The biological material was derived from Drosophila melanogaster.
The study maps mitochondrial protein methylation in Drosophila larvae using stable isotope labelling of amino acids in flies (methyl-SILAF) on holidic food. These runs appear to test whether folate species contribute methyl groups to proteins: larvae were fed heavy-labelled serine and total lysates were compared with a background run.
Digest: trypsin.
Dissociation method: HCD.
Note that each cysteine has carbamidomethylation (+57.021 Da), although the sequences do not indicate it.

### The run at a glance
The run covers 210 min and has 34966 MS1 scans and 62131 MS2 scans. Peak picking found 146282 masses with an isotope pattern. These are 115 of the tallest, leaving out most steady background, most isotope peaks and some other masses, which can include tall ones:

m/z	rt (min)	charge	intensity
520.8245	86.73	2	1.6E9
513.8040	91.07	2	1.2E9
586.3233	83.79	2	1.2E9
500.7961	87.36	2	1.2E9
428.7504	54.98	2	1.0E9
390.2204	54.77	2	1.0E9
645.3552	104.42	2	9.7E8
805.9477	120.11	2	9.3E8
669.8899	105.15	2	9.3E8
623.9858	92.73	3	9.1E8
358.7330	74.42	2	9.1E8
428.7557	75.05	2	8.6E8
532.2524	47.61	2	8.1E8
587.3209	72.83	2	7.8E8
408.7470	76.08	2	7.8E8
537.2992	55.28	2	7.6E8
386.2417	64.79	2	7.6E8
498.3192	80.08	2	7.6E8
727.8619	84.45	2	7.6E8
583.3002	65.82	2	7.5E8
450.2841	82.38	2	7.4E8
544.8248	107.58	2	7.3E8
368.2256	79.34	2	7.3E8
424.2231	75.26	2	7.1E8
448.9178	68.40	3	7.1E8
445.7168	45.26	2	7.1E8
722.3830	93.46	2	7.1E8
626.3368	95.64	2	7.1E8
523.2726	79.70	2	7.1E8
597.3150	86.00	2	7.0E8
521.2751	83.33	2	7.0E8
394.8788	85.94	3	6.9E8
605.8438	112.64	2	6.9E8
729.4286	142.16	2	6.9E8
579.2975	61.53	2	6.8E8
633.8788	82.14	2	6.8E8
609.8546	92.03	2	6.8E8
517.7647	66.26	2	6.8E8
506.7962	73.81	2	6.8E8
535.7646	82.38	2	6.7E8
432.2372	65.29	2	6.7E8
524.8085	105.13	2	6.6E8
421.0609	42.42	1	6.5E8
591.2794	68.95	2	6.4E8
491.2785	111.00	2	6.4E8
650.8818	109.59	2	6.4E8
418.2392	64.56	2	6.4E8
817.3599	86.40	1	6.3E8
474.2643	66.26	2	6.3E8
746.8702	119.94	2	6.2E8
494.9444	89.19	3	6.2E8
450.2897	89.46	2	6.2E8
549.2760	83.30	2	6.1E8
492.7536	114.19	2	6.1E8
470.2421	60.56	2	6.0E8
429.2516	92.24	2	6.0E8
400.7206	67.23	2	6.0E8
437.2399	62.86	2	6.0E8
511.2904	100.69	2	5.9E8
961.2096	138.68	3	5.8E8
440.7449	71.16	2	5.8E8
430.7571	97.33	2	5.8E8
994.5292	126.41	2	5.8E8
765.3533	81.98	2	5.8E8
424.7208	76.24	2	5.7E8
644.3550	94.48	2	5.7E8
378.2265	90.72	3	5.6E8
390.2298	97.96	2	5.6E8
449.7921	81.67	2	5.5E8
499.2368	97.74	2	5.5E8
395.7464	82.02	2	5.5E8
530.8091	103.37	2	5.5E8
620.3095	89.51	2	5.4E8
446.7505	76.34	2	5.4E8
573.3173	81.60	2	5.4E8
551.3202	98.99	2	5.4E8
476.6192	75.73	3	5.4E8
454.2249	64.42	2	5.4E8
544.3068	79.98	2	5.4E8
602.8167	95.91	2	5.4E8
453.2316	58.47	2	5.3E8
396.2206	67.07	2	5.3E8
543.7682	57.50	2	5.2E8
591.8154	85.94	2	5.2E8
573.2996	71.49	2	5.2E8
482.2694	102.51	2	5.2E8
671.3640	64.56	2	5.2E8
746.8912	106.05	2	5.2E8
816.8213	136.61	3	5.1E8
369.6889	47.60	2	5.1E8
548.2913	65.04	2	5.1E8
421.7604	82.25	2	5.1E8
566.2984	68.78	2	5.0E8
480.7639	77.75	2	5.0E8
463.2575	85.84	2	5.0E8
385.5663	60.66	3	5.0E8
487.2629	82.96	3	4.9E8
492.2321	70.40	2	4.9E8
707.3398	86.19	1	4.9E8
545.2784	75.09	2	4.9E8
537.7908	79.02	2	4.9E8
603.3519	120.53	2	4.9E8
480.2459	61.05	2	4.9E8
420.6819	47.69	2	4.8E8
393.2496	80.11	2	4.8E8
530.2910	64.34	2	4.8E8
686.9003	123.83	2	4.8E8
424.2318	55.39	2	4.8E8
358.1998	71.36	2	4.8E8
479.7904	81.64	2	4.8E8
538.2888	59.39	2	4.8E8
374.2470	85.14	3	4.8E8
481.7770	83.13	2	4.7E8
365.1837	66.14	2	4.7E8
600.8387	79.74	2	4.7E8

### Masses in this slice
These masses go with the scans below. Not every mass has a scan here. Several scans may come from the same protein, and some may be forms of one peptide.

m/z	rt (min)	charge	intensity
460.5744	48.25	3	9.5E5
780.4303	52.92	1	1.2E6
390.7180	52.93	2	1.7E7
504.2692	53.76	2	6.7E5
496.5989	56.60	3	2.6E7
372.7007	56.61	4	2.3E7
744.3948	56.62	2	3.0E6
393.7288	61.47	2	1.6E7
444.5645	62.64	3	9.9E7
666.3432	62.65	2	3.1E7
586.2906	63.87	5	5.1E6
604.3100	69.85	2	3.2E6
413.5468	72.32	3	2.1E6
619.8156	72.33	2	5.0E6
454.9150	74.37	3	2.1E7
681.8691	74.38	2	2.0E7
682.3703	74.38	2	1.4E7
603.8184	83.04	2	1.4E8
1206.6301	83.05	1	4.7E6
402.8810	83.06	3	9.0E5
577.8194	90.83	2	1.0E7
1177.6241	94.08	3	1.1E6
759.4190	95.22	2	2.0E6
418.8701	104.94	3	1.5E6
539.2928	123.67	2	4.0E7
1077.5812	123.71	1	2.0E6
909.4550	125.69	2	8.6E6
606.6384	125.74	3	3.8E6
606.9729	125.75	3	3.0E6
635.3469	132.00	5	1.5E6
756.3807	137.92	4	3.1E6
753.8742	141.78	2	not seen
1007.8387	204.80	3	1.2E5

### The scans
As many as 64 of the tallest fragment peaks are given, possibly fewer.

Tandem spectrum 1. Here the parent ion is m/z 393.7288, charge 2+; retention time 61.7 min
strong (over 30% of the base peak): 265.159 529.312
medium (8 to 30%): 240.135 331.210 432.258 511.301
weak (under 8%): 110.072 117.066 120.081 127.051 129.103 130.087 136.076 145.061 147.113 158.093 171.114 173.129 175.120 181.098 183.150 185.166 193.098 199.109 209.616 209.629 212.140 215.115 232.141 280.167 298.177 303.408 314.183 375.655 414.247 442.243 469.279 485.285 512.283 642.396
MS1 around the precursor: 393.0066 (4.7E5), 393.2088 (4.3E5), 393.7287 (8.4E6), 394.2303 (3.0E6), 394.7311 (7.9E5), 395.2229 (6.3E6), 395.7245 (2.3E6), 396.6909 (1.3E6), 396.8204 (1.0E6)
Fragment matches: y1 = 175.120, y2 = 232.141, y3 = 331.210, y4 = 432.258, y5 = 529.312, y5^2+ = 265.159, y6 = 642.396, b2 = 145.061, y1-NH3 = 158.093, y2-NH3 = 215.115, y3-NH3 = 314.183, y4-H2O = 414.247, y5-H2O = 511.301, y5-NH3 = 512.283, b2-H2O = 127.051, b3-H2O = 240.135, a2 = 117.066, PT-CO internal = 171.114, PT-H2O internal = 181.098, PT internal = 199.109, SLP-H2O internal = 280.167, SLP internal = 298.177
Best match: GSLPTVGR, high, 99%

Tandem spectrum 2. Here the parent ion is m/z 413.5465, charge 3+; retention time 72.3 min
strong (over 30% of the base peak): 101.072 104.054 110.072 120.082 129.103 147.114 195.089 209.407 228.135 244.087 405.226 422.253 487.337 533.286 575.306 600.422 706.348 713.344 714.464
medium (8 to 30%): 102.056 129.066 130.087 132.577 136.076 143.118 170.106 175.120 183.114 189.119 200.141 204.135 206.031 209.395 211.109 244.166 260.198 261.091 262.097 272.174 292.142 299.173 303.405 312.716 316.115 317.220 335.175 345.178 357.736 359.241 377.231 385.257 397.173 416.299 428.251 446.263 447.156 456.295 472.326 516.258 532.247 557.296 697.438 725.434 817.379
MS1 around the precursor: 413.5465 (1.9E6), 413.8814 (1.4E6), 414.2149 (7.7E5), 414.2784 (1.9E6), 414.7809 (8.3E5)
Fragment matches: y1 = 147.114, y2 = 260.198, y3 = 317.220, y4 = 446.263, y5 = 575.306, y6 = 706.348, b2 = 195.089, b3 = 292.142, b4 = 405.226, b5 = 533.286, y1-H2O = 129.103, y1-NH3 = 130.087, y4-H2O = 428.251, y5-H2O = 557.296, y7-NH3 = 817.379, b5-NH3 = 516.258, a4 = 377.231, EEG internal = 316.115, MEEG internal = 447.156, Q immonium = 101.072, E immonium = 102.056, M immonium = 104.054, H immonium = 110.072
Best match: HGPLQMEEGIK, high, 99%

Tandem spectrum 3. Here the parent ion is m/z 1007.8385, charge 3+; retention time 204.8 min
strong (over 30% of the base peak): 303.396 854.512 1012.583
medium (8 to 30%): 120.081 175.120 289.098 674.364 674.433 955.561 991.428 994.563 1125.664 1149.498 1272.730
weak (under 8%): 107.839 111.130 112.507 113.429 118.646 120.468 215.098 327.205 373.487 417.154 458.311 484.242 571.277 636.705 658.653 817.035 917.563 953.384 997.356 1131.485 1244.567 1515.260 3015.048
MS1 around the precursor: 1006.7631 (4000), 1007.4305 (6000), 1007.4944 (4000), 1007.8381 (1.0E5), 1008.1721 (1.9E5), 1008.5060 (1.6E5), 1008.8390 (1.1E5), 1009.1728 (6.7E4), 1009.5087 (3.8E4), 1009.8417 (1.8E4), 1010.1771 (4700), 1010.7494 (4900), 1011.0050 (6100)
Fragment matches: y1 = 175.120, y4 = 458.311, y8 = 854.512, y9 = 955.561, y10 = 1012.583, y11 = 1125.664, y12 = 1272.730, b6 = 571.277, b10 = 991.428, b12 = 1149.498, b12-H2O = 1131.485, b13-H2O = 1244.567, GAC internal = 289.098, PGITD internal = 484.242, F immonium = 120.081
Best match: SPGITDSMAMGTIAGACGAFIGTPAEVALVR, fairly high, 90%

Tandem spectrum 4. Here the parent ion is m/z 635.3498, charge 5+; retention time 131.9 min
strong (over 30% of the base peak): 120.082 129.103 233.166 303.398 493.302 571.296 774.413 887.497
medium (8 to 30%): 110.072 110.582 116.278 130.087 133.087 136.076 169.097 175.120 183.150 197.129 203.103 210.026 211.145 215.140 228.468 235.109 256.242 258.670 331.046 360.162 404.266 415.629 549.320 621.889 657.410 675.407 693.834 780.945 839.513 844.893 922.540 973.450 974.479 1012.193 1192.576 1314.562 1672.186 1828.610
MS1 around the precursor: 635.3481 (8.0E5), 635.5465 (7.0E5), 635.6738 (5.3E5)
Fragment matches: y1 = 175.120, y8^2+ = 493.302, y11^2+ = 657.410, b8 = 974.479, b10 = 1192.576, b12^2+ = 693.834, a2 = 233.166, LMD internal = 360.162, H immonium = 110.072, F immonium = 120.082, Y immonium = 136.076
Best match: IFADRENQFAHGILMDSLKPYAILRPR as its M+1 isotope, fairly high, 90%

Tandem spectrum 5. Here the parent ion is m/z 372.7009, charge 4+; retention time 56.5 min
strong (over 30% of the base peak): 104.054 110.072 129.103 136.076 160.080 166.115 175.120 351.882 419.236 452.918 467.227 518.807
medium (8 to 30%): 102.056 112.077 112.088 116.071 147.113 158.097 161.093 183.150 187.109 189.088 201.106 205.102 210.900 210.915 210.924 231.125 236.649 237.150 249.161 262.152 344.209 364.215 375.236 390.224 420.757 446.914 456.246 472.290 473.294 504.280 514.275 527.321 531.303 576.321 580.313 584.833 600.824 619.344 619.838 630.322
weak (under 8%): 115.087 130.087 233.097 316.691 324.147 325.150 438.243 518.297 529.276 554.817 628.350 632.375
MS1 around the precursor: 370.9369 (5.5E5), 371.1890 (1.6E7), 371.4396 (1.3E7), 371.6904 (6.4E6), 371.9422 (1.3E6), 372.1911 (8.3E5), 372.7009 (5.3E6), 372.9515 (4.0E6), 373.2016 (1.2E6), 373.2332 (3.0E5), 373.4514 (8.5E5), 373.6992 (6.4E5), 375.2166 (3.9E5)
Fragment matches: y1 = 175.120, y2^2+ = 166.115, y4 = 531.303, y6^2+ = 364.215, y7^2+ = 420.757, y9^2+ = 527.321, y9^3+ = 351.882, y10^2+ = 584.833, y10^3+ = 390.224, y11^2+ = 628.350, y11^3+ = 419.236, y12^3+ = 452.918, b2 = 233.097, y4-NH3 = 514.275, y9-NH3^2+ = 518.807, y10-NH3^2+ = 576.321, y11-H2O^2+ = 619.344, y11-NH3^2+ = 619.838, a2 = 205.102, TS-CO internal = 161.093, TS internal = 189.088, E immonium = 102.056, M immonium = 104.054, R-NH3 immonium = 112.088
Best match: MTSDGRLPVAERR, high, 99%

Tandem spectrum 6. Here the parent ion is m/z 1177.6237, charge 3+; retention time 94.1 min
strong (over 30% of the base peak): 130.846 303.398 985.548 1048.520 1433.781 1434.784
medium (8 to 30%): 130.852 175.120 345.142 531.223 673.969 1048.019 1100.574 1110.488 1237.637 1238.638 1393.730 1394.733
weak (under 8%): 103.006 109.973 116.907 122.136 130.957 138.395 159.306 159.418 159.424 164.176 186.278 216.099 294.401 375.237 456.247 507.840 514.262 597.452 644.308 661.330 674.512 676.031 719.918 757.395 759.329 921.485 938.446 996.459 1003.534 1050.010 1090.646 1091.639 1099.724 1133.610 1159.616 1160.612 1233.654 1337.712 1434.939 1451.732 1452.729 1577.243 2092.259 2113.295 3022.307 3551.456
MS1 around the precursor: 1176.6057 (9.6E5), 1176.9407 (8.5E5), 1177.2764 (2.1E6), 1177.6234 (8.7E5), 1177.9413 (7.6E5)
Fragment matches: nothing assigned
Best match: none found

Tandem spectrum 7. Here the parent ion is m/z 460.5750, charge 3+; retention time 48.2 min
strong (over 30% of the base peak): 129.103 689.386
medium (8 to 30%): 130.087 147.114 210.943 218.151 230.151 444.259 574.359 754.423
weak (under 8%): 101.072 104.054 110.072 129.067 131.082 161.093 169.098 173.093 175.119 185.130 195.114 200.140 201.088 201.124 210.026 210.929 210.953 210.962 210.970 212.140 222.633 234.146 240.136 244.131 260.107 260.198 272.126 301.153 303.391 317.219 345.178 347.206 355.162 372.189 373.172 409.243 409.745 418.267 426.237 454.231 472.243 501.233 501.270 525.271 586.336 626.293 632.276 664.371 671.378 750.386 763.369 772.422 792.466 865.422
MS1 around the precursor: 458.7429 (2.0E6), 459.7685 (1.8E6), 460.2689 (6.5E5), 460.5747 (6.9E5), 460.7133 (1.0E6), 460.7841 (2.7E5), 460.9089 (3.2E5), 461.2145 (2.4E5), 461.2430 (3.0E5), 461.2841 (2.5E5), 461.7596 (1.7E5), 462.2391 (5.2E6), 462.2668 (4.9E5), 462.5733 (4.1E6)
Fragment matches: y1 = 175.119, y3 = 347.206, y4 = 444.259, y4^2+ = 222.633, y6 = 586.336, y8 = 754.423, b7 = 626.293, b10 = 865.422, H immonium = 110.072
Best match: GSASSHVPAAAPATR, fairly high, 90%

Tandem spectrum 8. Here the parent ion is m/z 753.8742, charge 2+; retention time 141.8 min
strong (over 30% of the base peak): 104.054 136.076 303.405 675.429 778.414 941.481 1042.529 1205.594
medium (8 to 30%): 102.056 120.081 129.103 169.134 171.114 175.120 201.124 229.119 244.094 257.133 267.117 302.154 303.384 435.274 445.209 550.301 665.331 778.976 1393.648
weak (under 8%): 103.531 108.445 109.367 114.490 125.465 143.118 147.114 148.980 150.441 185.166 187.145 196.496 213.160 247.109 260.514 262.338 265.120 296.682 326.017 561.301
Fragment matches: y1 = 175.120, y3 = 435.274, y4 = 550.301, y5 = 665.331, y6 = 778.414, y7 = 941.481, y8 = 1042.529, y9 = 1205.594, y11 = 1393.648, b2 = 171.114, b3 = 302.154, a2 = 143.118, LN[Deamidated]-CO internal = 201.124, LN[Deamidated] internal = 229.119, YT-H2O internal = 247.109, YT internal = 265.120, M immonium = 104.054, F immonium = 120.081, Y immonium = 136.076
Best match: LGMYTYLN[Deamidated]DLFR, high, 99%

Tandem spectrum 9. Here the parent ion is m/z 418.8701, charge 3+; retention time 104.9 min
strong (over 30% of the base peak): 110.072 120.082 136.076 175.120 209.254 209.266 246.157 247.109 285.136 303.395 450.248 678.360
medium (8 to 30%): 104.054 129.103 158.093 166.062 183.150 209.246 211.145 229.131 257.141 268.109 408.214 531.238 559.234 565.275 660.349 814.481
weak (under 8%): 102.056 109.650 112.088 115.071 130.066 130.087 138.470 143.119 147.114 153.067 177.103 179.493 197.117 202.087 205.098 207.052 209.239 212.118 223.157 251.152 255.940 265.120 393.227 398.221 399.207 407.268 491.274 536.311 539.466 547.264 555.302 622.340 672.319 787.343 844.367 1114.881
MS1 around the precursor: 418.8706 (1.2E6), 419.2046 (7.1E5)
Fragment matches: y1 = 175.120, y2 = 246.157, y3 = 393.227, y3^2+ = 197.117, y4 = 450.248, y5 = 565.275, y6 = 678.360, y7^2+ = 408.214, y1-NH3 = 158.093, y2-NH3 = 229.131, y5-H2O = 547.264, y6-H2O = 660.349, y7-H2O^2+ = 399.207, b4-H2O = 559.234, b5-H2O = 672.319, b6-H2O = 787.343, b7-H2O = 844.367, a1 = 102.056, a2 = 265.120, GF-CO internal = 177.103, GF internal = 205.098, HL-CO internal = 223.157, HL internal = 251.152, FH-CO internal = 257.141, FH internal = 285.136, FHL internal = 398.221, H immonium = 110.072, R-NH3 immonium = 112.088, F immonium = 120.082, Y immonium = 136.076
Best match: EYFHLDGFAR, high, 99%

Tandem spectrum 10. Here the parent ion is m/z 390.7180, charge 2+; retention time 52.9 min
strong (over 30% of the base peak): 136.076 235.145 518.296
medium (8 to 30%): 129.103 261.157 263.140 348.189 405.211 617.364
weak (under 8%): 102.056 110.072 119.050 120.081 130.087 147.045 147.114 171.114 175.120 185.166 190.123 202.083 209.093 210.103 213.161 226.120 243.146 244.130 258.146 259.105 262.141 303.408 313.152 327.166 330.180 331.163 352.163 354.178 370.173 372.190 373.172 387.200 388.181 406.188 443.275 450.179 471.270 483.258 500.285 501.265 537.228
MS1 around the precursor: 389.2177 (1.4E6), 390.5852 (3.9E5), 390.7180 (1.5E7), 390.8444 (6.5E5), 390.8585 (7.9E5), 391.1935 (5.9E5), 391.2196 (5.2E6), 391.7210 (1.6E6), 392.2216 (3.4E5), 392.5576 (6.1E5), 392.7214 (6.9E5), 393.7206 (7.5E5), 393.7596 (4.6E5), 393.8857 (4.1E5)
Fragment matches: y1 = 147.114, y2 = 261.157, y3 = 348.189, y4 = 405.211, y5 = 518.296, y6 = 617.364, b2 = 263.140, y1-H2O = 129.103, y1-NH3 = 130.087, y2-H2O = 243.146, y2-NH3 = 244.130, y3-H2O = 330.180, y3-NH3 = 331.163, y4-H2O = 387.200, y4-NH3 = 388.181, y5-H2O = 500.285, y5-NH3 = 501.265, a2 = 235.145, LG internal = 171.114, VL-CO internal = 185.166, SN internal = 202.083, VL internal = 213.161, LGS internal = 258.146, GSN internal = 259.105, LGSN internal = 372.190, Y immonium = 136.076
Best match: YVLGSNK, high, 99%

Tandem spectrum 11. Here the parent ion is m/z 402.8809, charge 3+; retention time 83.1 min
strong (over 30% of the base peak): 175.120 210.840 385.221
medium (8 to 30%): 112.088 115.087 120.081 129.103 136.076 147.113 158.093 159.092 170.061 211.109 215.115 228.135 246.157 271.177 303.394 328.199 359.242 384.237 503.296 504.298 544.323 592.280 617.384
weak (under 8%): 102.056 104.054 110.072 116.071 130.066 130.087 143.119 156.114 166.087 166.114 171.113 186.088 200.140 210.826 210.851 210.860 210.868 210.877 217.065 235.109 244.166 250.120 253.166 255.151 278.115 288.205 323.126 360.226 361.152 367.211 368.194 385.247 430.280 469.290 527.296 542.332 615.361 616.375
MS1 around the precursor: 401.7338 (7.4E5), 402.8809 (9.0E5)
Fragment matches: y1 = 175.120, y2 = 246.157, y3 = 359.242, y4 = 430.280, y5 = 544.323, y6 = 615.361, b2 = 278.115, b5 = 592.280, y1-NH3 = 158.093, y5-NH3 = 527.296, b3-H2O = 361.152, a2 = 250.120, R-NH3 immonium = 112.088, Y immonium = 136.076
Best match: NYTNVANALAR, high, 99%

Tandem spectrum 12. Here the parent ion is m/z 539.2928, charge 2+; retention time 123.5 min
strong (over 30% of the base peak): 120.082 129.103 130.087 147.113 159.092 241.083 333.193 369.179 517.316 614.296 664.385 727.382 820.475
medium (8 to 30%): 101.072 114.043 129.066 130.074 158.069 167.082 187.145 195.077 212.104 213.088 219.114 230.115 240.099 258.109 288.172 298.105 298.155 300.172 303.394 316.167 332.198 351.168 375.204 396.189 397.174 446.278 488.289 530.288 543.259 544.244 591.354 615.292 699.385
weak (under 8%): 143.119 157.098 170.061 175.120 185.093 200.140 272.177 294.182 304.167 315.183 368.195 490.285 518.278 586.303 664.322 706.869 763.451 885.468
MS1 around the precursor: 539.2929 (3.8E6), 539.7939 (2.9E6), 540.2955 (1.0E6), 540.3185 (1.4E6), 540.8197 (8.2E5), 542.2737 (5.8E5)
Fragment matches: y1 = 147.113, y2 = 333.193, y3 = 446.278, y4 = 517.316, y5 = 664.385, y6 = 763.451, y7 = 820.475, b2 = 258.109, y1-H2O = 129.103, y1-NH3 = 130.087, y2-H2O = 315.183, y2-NH3 = 316.167, b2-H2O = 240.099, b2-NH3 = 241.083, b3-NH3 = 298.105, b4-H2O = 396.189, b4-NH3 = 397.174, b5-H2O = 543.259, b5-NH3 = 544.244, b6-H2O = 614.296, b7-H2O = 727.382, a1 = 101.072, a2 = 230.115, precursor-H2O^2+ = 530.288, GV internal = 157.098, FA internal = 219.114, LW-CO internal = 272.177, LW internal = 300.172, GVF internal = 304.167, FAL internal = 332.198, GVFA internal = 375.204, FALW internal = 518.278, F immonium = 120.082, W immonium = 159.092
Best match: QEGVFALWK, high, 99%

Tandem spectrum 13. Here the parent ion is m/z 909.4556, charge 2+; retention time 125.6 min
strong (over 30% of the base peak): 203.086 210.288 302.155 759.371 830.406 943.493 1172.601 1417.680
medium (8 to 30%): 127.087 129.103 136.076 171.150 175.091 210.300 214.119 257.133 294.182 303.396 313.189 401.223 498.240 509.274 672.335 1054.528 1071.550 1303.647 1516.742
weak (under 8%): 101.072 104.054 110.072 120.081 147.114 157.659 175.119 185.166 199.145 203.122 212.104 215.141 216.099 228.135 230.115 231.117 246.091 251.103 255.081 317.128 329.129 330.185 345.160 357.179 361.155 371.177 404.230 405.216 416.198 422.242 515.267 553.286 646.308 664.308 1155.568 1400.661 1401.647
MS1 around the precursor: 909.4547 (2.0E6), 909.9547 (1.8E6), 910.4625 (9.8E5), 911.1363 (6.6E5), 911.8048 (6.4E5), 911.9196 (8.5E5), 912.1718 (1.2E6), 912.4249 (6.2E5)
Fragment matches: y1 = 147.114, y2 = 294.182, y3 = 422.242, y4 = 509.274, y5 = 672.335, y6 = 759.371, y7 = 830.406, y8 = 943.493, y9 = 1071.550, y10 = 1172.601, y11 = 1303.647, y12 = 1417.680, y13 = 1516.742, b2 = 203.086, b3 = 302.155, b4 = 401.223, b5 = 515.267, b6 = 646.308, y1-H2O = 129.103, y3-H2O = 404.230, y3-NH3 = 405.216, y9-NH3 = 1054.528, y10-NH3 = 1155.568, y12-NH3 = 1400.661, b5-NH3 = 498.240, a2 = 175.091, VV-CO internal = 171.150, VV internal = 199.145, MV-CO internal = 203.122, TQ-H2O internal = 212.104, VN internal = 214.119, SQ internal = 216.099, TQ internal = 230.115, MV internal = 231.117, NM internal = 246.091, SY internal = 251.103, VVN internal = 313.189, MVV internal = 330.185, VNM internal = 345.160, MTQ internal = 361.155, Q immonium = 101.072, M immonium = 104.054, F immonium = 120.081, Y immonium = 136.076
Best match: AMVVNMTQLASYSQFK, high, 99%

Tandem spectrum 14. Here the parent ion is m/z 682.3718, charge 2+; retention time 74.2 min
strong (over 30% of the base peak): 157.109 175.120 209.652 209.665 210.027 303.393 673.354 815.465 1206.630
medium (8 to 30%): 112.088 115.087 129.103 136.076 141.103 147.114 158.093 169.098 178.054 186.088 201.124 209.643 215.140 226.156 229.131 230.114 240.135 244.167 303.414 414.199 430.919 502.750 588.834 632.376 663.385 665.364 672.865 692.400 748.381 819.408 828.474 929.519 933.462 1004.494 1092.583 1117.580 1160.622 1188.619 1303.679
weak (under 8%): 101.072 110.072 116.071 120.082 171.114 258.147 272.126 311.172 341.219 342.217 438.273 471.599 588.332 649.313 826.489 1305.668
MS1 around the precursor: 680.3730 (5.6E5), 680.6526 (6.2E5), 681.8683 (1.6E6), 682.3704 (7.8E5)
Fragment matches: y1 = 175.120, y8 = 828.474, y9 = 929.519, y10 = 1092.583, y11 = 1206.630, b5 = 649.313, b6 = 748.381, b7 = 819.408, b8 = 933.462, b9 = 1004.494, b9^2+ = 502.750, b10 = 1117.580, b11 = 1188.619, y1-H2O = 157.109, y1-NH3 = 158.093, y2-NH3 = 229.131, y3-NH3 = 342.217, a11 = 1160.622, precursor-H2O^2+ = 672.865, precursor-NH3^2+ = 673.354, R-NH3 immonium = 112.088, Y immonium = 136.076
Best match: RNYTNVANALAR as its M+1 isotope, high, 99%

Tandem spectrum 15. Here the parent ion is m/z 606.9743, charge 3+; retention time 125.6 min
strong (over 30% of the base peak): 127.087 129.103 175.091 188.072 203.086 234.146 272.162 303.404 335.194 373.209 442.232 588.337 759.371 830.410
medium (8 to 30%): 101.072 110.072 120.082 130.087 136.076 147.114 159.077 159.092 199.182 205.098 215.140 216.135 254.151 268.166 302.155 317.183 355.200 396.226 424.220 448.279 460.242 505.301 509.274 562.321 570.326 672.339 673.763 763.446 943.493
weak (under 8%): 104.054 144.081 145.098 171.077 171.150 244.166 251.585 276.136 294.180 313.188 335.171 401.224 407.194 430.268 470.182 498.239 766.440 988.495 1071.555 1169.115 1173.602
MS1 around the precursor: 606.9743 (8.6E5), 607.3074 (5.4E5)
Fragment matches: y1 = 147.114, y2 = 294.180, y4 = 509.274, y5 = 672.339, y6 = 759.371, y7 = 830.410, y8 = 943.493, y9 = 1071.555, b2 = 203.086, b3 = 302.155, b4 = 401.224, b9 = 988.495, y1-H2O = 129.103, y1-NH3 = 130.087, y7-NH3^2+ = 407.194, b5-NH3 = 498.239, a2 = 175.091, LAS-H2O internal = 254.151, LAS internal = 272.162, VVN internal = 313.188, Q immonium = 101.072, M immonium = 104.054, F immonium = 120.082, Y immonium = 136.076
Best match: AMVVNMTQLASYSQFK as its M+1 isotope, high, 99%

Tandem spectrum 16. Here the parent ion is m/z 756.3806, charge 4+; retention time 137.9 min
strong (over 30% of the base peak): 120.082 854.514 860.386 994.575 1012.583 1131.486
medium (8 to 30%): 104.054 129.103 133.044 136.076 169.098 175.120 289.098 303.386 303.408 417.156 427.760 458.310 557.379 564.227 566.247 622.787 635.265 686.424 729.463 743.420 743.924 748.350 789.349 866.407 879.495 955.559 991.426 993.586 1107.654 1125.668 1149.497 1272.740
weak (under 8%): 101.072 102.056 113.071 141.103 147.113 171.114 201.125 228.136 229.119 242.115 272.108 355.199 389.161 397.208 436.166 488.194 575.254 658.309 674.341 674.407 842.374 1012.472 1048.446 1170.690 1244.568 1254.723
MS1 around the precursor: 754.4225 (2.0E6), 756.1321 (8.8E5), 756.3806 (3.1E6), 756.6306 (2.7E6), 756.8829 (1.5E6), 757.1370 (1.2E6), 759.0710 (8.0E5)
Fragment matches: y1 = 175.120, y4 = 458.310, y5 = 557.379, y6 = 686.424, y8 = 854.514, y8^2+ = 427.760, y9 = 955.559, y10 = 1012.583, y11 = 1125.668, y12 = 1272.740, b3 = 242.115, b4 = 355.199, b7 = 658.309, b8 = 789.349, b9 = 860.386, b10 = 991.426, b11 = 1048.446, b12 = 1149.497, y10-H2O = 994.575, y11-H2O = 1107.654, y12-H2O = 1254.723, b9-H2O = 842.374, b12-H2O = 1131.486, b13-H2O = 1244.568, PA-CO internal = 141.103, PA internal = 169.098, GI internal = 171.114, EV-CO internal = 201.125, EV internal = 229.119, GAC internal = 289.098, PAEV internal = 397.208, CGAF internal = 436.166, E immonium = 102.056, M immonium = 104.054, F immonium = 120.082, C(cam) immonium = 133.044
Best match: SPGITDSMAMGTIAGACGAFIGTPAEVALVR as its M+1 isotope, high, 99%

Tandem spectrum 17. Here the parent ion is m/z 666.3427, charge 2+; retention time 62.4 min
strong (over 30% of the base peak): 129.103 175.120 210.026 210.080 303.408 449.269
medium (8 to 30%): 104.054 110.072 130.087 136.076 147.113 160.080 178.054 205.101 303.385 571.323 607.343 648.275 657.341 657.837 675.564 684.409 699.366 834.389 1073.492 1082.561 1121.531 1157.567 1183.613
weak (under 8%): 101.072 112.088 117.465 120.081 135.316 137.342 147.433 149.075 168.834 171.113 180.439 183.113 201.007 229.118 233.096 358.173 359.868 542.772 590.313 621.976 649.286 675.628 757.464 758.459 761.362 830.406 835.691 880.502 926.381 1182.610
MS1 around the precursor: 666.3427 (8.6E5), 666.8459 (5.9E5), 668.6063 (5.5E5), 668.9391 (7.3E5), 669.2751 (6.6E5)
Compared with scan 5, the neutral mass is about 156.10 Da lighter. Shared peaks include that scan's b2 and y1. Moved by the same mass, divided by the ion's charge: that scan's y9^2+ to 449.269 (y8^2+ here).
Fragment matches: y1 = 175.120, y5 = 571.323, y6 = 684.409, y8^2+ = 449.269, b2 = 233.096, b6 = 648.275, b7 = 761.362, b11 = 1157.567, y3-NH3 = 358.173, y8-NH3 = 880.502, y10-NH3 = 1082.561, y11-NH3 = 1183.613, a2 = 205.101, precursor-H2O^2+ = 657.341, M immonium = 104.054, R-NH3 immonium = 112.088, precursor-H2O^2+ M+1 = 657.837
Best match: MTSDGRLPVAER, fairly high, 90%

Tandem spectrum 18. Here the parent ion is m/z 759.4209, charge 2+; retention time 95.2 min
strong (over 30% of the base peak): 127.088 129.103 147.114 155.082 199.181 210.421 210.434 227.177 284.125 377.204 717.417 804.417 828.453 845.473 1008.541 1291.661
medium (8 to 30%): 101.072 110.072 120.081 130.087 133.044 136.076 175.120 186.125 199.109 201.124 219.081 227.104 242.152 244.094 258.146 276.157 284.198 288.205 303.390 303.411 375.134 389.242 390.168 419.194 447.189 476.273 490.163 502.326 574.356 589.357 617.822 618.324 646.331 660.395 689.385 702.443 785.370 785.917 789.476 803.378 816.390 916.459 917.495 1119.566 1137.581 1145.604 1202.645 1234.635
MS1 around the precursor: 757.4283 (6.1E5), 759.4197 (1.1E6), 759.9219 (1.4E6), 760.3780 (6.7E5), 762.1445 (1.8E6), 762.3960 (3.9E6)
Fragment matches: y1 = 147.114, y2 = 276.157, y3 = 377.204, y4 = 476.273, y5 = 589.357, y6 = 660.395, y7 = 717.417, y8 = 845.473, y9 = 1008.541, y10 = 1137.581, y11 = 1234.635, y11^2+ = 617.822, y12 = 1291.661, y12^2+ = 646.331, b2 = 227.177, b3 = 284.198, y1-H2O = 129.103, y1-NH3 = 130.087, y2-H2O = 258.146, y8-NH3 = 828.453, y10-H2O = 1119.566, a2 = 199.181, GP-CO internal = 127.088, GP internal = 155.082, PE-CO internal = 199.109, VT internal = 201.124, PE internal = 227.104, GAL internal = 242.152, GPE internal = 284.125, PEY internal = 390.168, GPEY internal = 447.189, Q immonium = 101.072, Y immonium = 136.076, y11^2+ M+1 = 618.324
Best match: LLGPEYQGALVTEK, high, 99%

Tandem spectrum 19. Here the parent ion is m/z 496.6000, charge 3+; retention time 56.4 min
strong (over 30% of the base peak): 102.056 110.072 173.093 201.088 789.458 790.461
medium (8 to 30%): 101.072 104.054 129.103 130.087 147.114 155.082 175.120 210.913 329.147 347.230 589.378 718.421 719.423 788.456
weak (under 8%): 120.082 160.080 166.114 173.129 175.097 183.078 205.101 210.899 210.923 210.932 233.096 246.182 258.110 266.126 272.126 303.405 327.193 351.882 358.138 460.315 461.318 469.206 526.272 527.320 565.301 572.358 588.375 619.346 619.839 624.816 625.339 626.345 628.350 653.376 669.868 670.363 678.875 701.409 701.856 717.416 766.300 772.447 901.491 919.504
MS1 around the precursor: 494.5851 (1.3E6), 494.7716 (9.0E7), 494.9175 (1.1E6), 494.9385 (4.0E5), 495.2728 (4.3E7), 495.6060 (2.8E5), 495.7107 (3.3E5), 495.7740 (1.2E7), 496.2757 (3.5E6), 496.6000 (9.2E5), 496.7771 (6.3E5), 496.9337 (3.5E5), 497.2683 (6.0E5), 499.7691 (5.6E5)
Same neutral mass as scan 5, in a different charge state and at about the same time. The peaks in common include that scan's b2, y1, y2^2+, y9^2+ and y11^2+.
Fragment matches: y1 = 175.120, y2^2+ = 166.114, y9^2+ = 527.320, y11^2+ = 628.350, y12^2+ = 678.875, b2 = 233.096, y11-H2O^2+ = 619.346, y11-NH3^2+ = 619.839, y12-H2O^2+ = 669.868, y12-NH3^2+ = 670.363, a2 = 205.101, E immonium = 102.056, M immonium = 104.054
Best match: MTSDGRLPVAERR, fairly high, 90%

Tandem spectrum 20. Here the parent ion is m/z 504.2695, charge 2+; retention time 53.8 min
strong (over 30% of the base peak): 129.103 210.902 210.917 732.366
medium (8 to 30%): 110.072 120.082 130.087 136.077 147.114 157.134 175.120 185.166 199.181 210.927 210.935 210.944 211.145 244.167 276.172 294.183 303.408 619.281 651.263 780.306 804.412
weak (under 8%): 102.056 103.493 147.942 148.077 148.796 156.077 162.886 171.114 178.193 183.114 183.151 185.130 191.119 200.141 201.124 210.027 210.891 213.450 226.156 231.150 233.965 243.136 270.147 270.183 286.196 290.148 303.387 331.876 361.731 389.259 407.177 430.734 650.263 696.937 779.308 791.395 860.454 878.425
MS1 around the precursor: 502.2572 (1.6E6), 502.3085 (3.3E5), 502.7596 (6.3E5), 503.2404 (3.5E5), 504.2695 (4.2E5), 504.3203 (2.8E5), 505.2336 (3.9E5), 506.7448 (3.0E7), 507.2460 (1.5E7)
Fragment matches: y1 = 175.120, y2 = 290.148, y5 = 619.281, y6 = 732.366, y7 = 860.454, y7^2+ = 430.734, b2 = 276.172, b3 = 389.259, F immonium = 120.082
Best match: FKLNNTDR, fairly high, 95%

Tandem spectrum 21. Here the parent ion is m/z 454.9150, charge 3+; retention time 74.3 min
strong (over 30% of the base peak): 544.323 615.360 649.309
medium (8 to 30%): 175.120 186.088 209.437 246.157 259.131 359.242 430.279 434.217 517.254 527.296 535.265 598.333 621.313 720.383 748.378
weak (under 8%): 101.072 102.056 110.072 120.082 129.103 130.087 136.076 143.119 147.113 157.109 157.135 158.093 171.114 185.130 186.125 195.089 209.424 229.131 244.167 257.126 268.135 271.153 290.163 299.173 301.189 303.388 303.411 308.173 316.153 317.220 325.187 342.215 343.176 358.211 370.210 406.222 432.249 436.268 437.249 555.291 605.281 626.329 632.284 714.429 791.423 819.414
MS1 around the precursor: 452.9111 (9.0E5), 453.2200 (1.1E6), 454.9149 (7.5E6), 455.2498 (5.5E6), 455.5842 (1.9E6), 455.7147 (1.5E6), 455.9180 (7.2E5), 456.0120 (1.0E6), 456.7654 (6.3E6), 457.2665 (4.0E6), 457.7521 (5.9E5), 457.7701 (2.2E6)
Against scan 11, this peptide measures about 156.10 Da heavier. Shared peaks include that scan's y1, y2, y3, y4, y5 and y6. Moved by the same mass: that scan's b2 to 434.217 (b3 here), b5 to 748.378 (b6 here).
Fragment matches: y1 = 175.120, y2 = 246.157, y3 = 359.242, y4 = 430.279, y5 = 544.323, y6 = 615.360, y7 = 714.429, b2 = 271.153, b3 = 434.217, b4 = 535.265, b4^2+ = 268.135, b5 = 649.309, b6 = 748.378, b7 = 819.414, y1-H2O = 157.109, y1-NH3 = 158.093, y2-NH3 = 229.131, y3-NH3 = 342.215, y5-NH3 = 527.296, y6-NH3 = 598.333, b4-H2O = 517.254, b4-H2O^2+ = 259.131, b5-NH3 = 632.284, b5-H2O^2+ = 316.153, a3 = 406.222, a5 = 621.313, a6 = 720.383, a7 = 791.423, VA-CO internal = 143.119, AL-CO internal = 157.135, VA internal = 171.114, AL internal = 185.130, AN internal = 186.088, ANA internal = 257.126, NAL internal = 299.173, ANAL internal = 370.210, Y immonium = 136.076
Best match: RNYTNVANALAR, high, 99%

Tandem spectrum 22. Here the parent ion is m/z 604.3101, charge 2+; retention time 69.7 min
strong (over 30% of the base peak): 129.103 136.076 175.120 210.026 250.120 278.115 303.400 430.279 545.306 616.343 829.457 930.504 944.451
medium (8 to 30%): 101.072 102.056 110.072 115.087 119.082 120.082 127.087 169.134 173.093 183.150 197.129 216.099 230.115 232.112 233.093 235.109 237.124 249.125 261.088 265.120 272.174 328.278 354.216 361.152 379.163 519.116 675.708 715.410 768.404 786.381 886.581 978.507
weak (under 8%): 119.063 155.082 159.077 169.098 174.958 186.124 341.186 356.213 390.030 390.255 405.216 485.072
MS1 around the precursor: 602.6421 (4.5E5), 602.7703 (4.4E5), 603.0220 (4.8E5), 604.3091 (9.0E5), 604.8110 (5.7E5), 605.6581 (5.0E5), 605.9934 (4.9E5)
Relative to scan 11, the neutral mass is about 0.98 Da heavier. The peaks in common include that scan's b2, y1 and y4. Shifted by that mass: scan 11's y5 to 545.306, y6 to 616.343.
Fragment matches: y1 = 175.120, y4 = 430.279, y5 = 545.306, y6 = 616.343, y7 = 715.410, y8 = 829.457, y9 = 930.504, b2 = 278.115, b3 = 379.163, b2-NH3 = 261.088, b3-H2O = 361.152, b9-H2O = 944.451, a2 = 250.120, TN internal = 216.099, YT-CO internal = 237.124, YT internal = 265.120, Y immonium = 136.076
Best match: NYTNVAN[Deamidated]ALAR, high, 98%

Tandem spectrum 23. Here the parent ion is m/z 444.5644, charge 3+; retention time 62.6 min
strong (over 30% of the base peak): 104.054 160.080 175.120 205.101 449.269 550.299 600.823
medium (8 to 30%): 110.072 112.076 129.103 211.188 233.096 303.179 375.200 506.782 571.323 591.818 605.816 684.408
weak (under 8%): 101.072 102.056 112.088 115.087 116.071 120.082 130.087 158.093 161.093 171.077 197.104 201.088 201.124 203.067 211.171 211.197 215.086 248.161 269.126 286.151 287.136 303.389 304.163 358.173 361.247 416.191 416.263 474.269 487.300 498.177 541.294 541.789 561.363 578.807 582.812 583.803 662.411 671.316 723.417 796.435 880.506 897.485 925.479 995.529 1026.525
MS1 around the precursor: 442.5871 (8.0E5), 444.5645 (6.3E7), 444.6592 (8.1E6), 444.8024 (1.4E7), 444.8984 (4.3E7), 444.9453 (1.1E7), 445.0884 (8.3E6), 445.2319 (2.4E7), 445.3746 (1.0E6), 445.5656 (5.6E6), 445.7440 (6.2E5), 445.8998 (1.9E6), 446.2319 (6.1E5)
The same neutral mass as scan 17, in a different charge state and at about the same time. Shared peaks include scan 17's b2, y1, y5, y6 and y8^2+.
Fragment matches: y1 = 175.120, y2 = 304.163, y3 = 375.200, y4 = 474.269, y5 = 571.323, y6 = 684.408, y8^2+ = 449.269, y9^2+ = 506.782, y10^2+ = 550.299, y11^2+ = 600.823, b2 = 233.096, y1-NH3 = 158.093, y2-H2O = 286.151, y2-NH3 = 287.136, y3-NH3 = 358.173, y8-NH3 = 880.506, y9-NH3 = 995.529, y10-H2O^2+ = 541.294, y10-NH3^2+ = 541.789, y11-H2O^2+ = 591.818, b2-H2O = 215.086, a2 = 205.101, AE internal = 201.088, SD internal = 203.067, SDGR internal = 416.191, E immonium = 102.056, M immonium = 104.054, R-NH3 immonium = 112.088
Best match: MTSDGRLPVAER, high, 99%

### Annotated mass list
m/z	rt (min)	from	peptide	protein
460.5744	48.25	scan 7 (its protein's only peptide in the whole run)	GSASSHVPAAAPATR	CG2555-PA (C0MLW1) (rests on one peptide)
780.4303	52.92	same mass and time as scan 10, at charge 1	YVLGSNK	Mitochondrial 2-oxoglutarate/malate carrier protein (Q9VAJ9)
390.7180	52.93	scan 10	YVLGSNK	Mitochondrial 2-oxoglutarate/malate carrier protein (Q9VAJ9)
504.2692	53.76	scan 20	FKLNNTDR	CG2124 (Q86CW2)
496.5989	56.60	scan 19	MTSDGRLPVAERR	Mitochondrial 2-oxoglutarate/malate carrier protein (Q9VAJ9)
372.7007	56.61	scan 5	MTSDGRLPVAERR	Mitochondrial 2-oxoglutarate/malate carrier protein (Q9VAJ9)
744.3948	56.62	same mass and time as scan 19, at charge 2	MTSDGRLPVAERR	Mitochondrial 2-oxoglutarate/malate carrier protein (Q9VAJ9)
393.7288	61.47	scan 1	GSLPTVGR	Mitochondrial 2-oxoglutarate/malate carrier protein (Q9VAJ9)
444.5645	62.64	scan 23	MTSDGRLPVAER	Mitochondrial 2-oxoglutarate/malate carrier protein (Q9VAJ9)
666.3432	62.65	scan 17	MTSDGRLPVAER	Mitochondrial 2-oxoglutarate/malate carrier protein (Q9VAJ9)
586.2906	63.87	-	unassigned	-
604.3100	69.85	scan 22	NYTNVAN[Deamidated]ALAR	Mitochondrial 2-oxoglutarate/malate carrier protein (Q9VAJ9)
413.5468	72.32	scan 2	HGPLQMEEGIK	Mitochondrial 2-oxoglutarate/malate carrier protein (Q9VAJ9)
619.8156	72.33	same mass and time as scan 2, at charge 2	HGPLQMEEGIK	Mitochondrial 2-oxoglutarate/malate carrier protein (Q9VAJ9)
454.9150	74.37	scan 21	RNYTNVANALAR	Mitochondrial 2-oxoglutarate/malate carrier protein (Q9VAJ9)
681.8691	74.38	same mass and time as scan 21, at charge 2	RNYTNVANALAR	Mitochondrial 2-oxoglutarate/malate carrier protein (Q9VAJ9)
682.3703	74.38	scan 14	RNYTNVANALAR as its M+1 isotope	Mitochondrial 2-oxoglutarate/malate carrier protein (Q9VAJ9)
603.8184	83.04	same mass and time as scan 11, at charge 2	NYTNVANALAR	Mitochondrial 2-oxoglutarate/malate carrier protein (Q9VAJ9)
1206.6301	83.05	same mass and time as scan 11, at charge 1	NYTNVANALAR	Mitochondrial 2-oxoglutarate/malate carrier protein (Q9VAJ9)
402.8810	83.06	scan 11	NYTNVANALAR	Mitochondrial 2-oxoglutarate/malate carrier protein (Q9VAJ9)
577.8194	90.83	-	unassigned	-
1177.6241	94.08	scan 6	unassigned	-
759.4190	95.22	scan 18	LLGPEYQGALVTEK	CG2124 (Q86CW2)
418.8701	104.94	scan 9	EYFHLDGFAR	CG2124 (Q86CW2)
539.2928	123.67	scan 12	QEGVFALWK	Mitochondrial 2-oxoglutarate/malate carrier protein (Q9VAJ9)
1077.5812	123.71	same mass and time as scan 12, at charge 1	QEGVFALWK	Mitochondrial 2-oxoglutarate/malate carrier protein (Q9VAJ9)
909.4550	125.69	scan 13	AMVVNMTQLASYSQFK	Mitochondrial 2-oxoglutarate/malate carrier protein (Q9VAJ9)
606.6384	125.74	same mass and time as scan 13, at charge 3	AMVVNMTQLASYSQFK	Mitochondrial 2-oxoglutarate/malate carrier protein (Q9VAJ9)
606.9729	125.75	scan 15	AMVVNMTQLASYSQFK as its M+1 isotope	Mitochondrial 2-oxoglutarate/malate carrier protein (Q9VAJ9)
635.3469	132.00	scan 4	IFADRENQFAHGILMDSLKPYAILRPR as its M+1 isotope	CG2124 (Q86CW2)
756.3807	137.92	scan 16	SPGITDSMAMGTIAGACGAFIGTPAEVALVR as its M+1 isotope	Mitochondrial 2-oxoglutarate/malate carrier protein (Q9VAJ9)
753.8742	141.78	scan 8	LGMYTYLN[Deamidated]DLFR	Mitochondrial 2-oxoglutarate/malate carrier protein (Q9VAJ9)
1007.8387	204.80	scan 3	SPGITDSMAMGTIAGACGAFIGTPAEVALVR	Mitochondrial 2-oxoglutarate/malate carrier protein (Q9VAJ9)

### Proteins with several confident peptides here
- Scans 1, 2, 3, 5, 8, 10, 11, 12, 13, 14, 15, 16, 17, 19, 21, 22 and 23: 11 peptides of Mitochondrial 2-oxoglutarate/malate carrier protein (Dmel\CG1907, Q9VAJ9). These scans cover residues 95-106, 112-166, 179-202, 207-217, 269-277 and 307-313 of its 317 residues.
- Scans 4, 9, 18 and 20: 4 peptides of CG2124 (CG2124, Q86CW2). These scans cover residues 29-55, 437-460 and 480-487 of its 629 residues.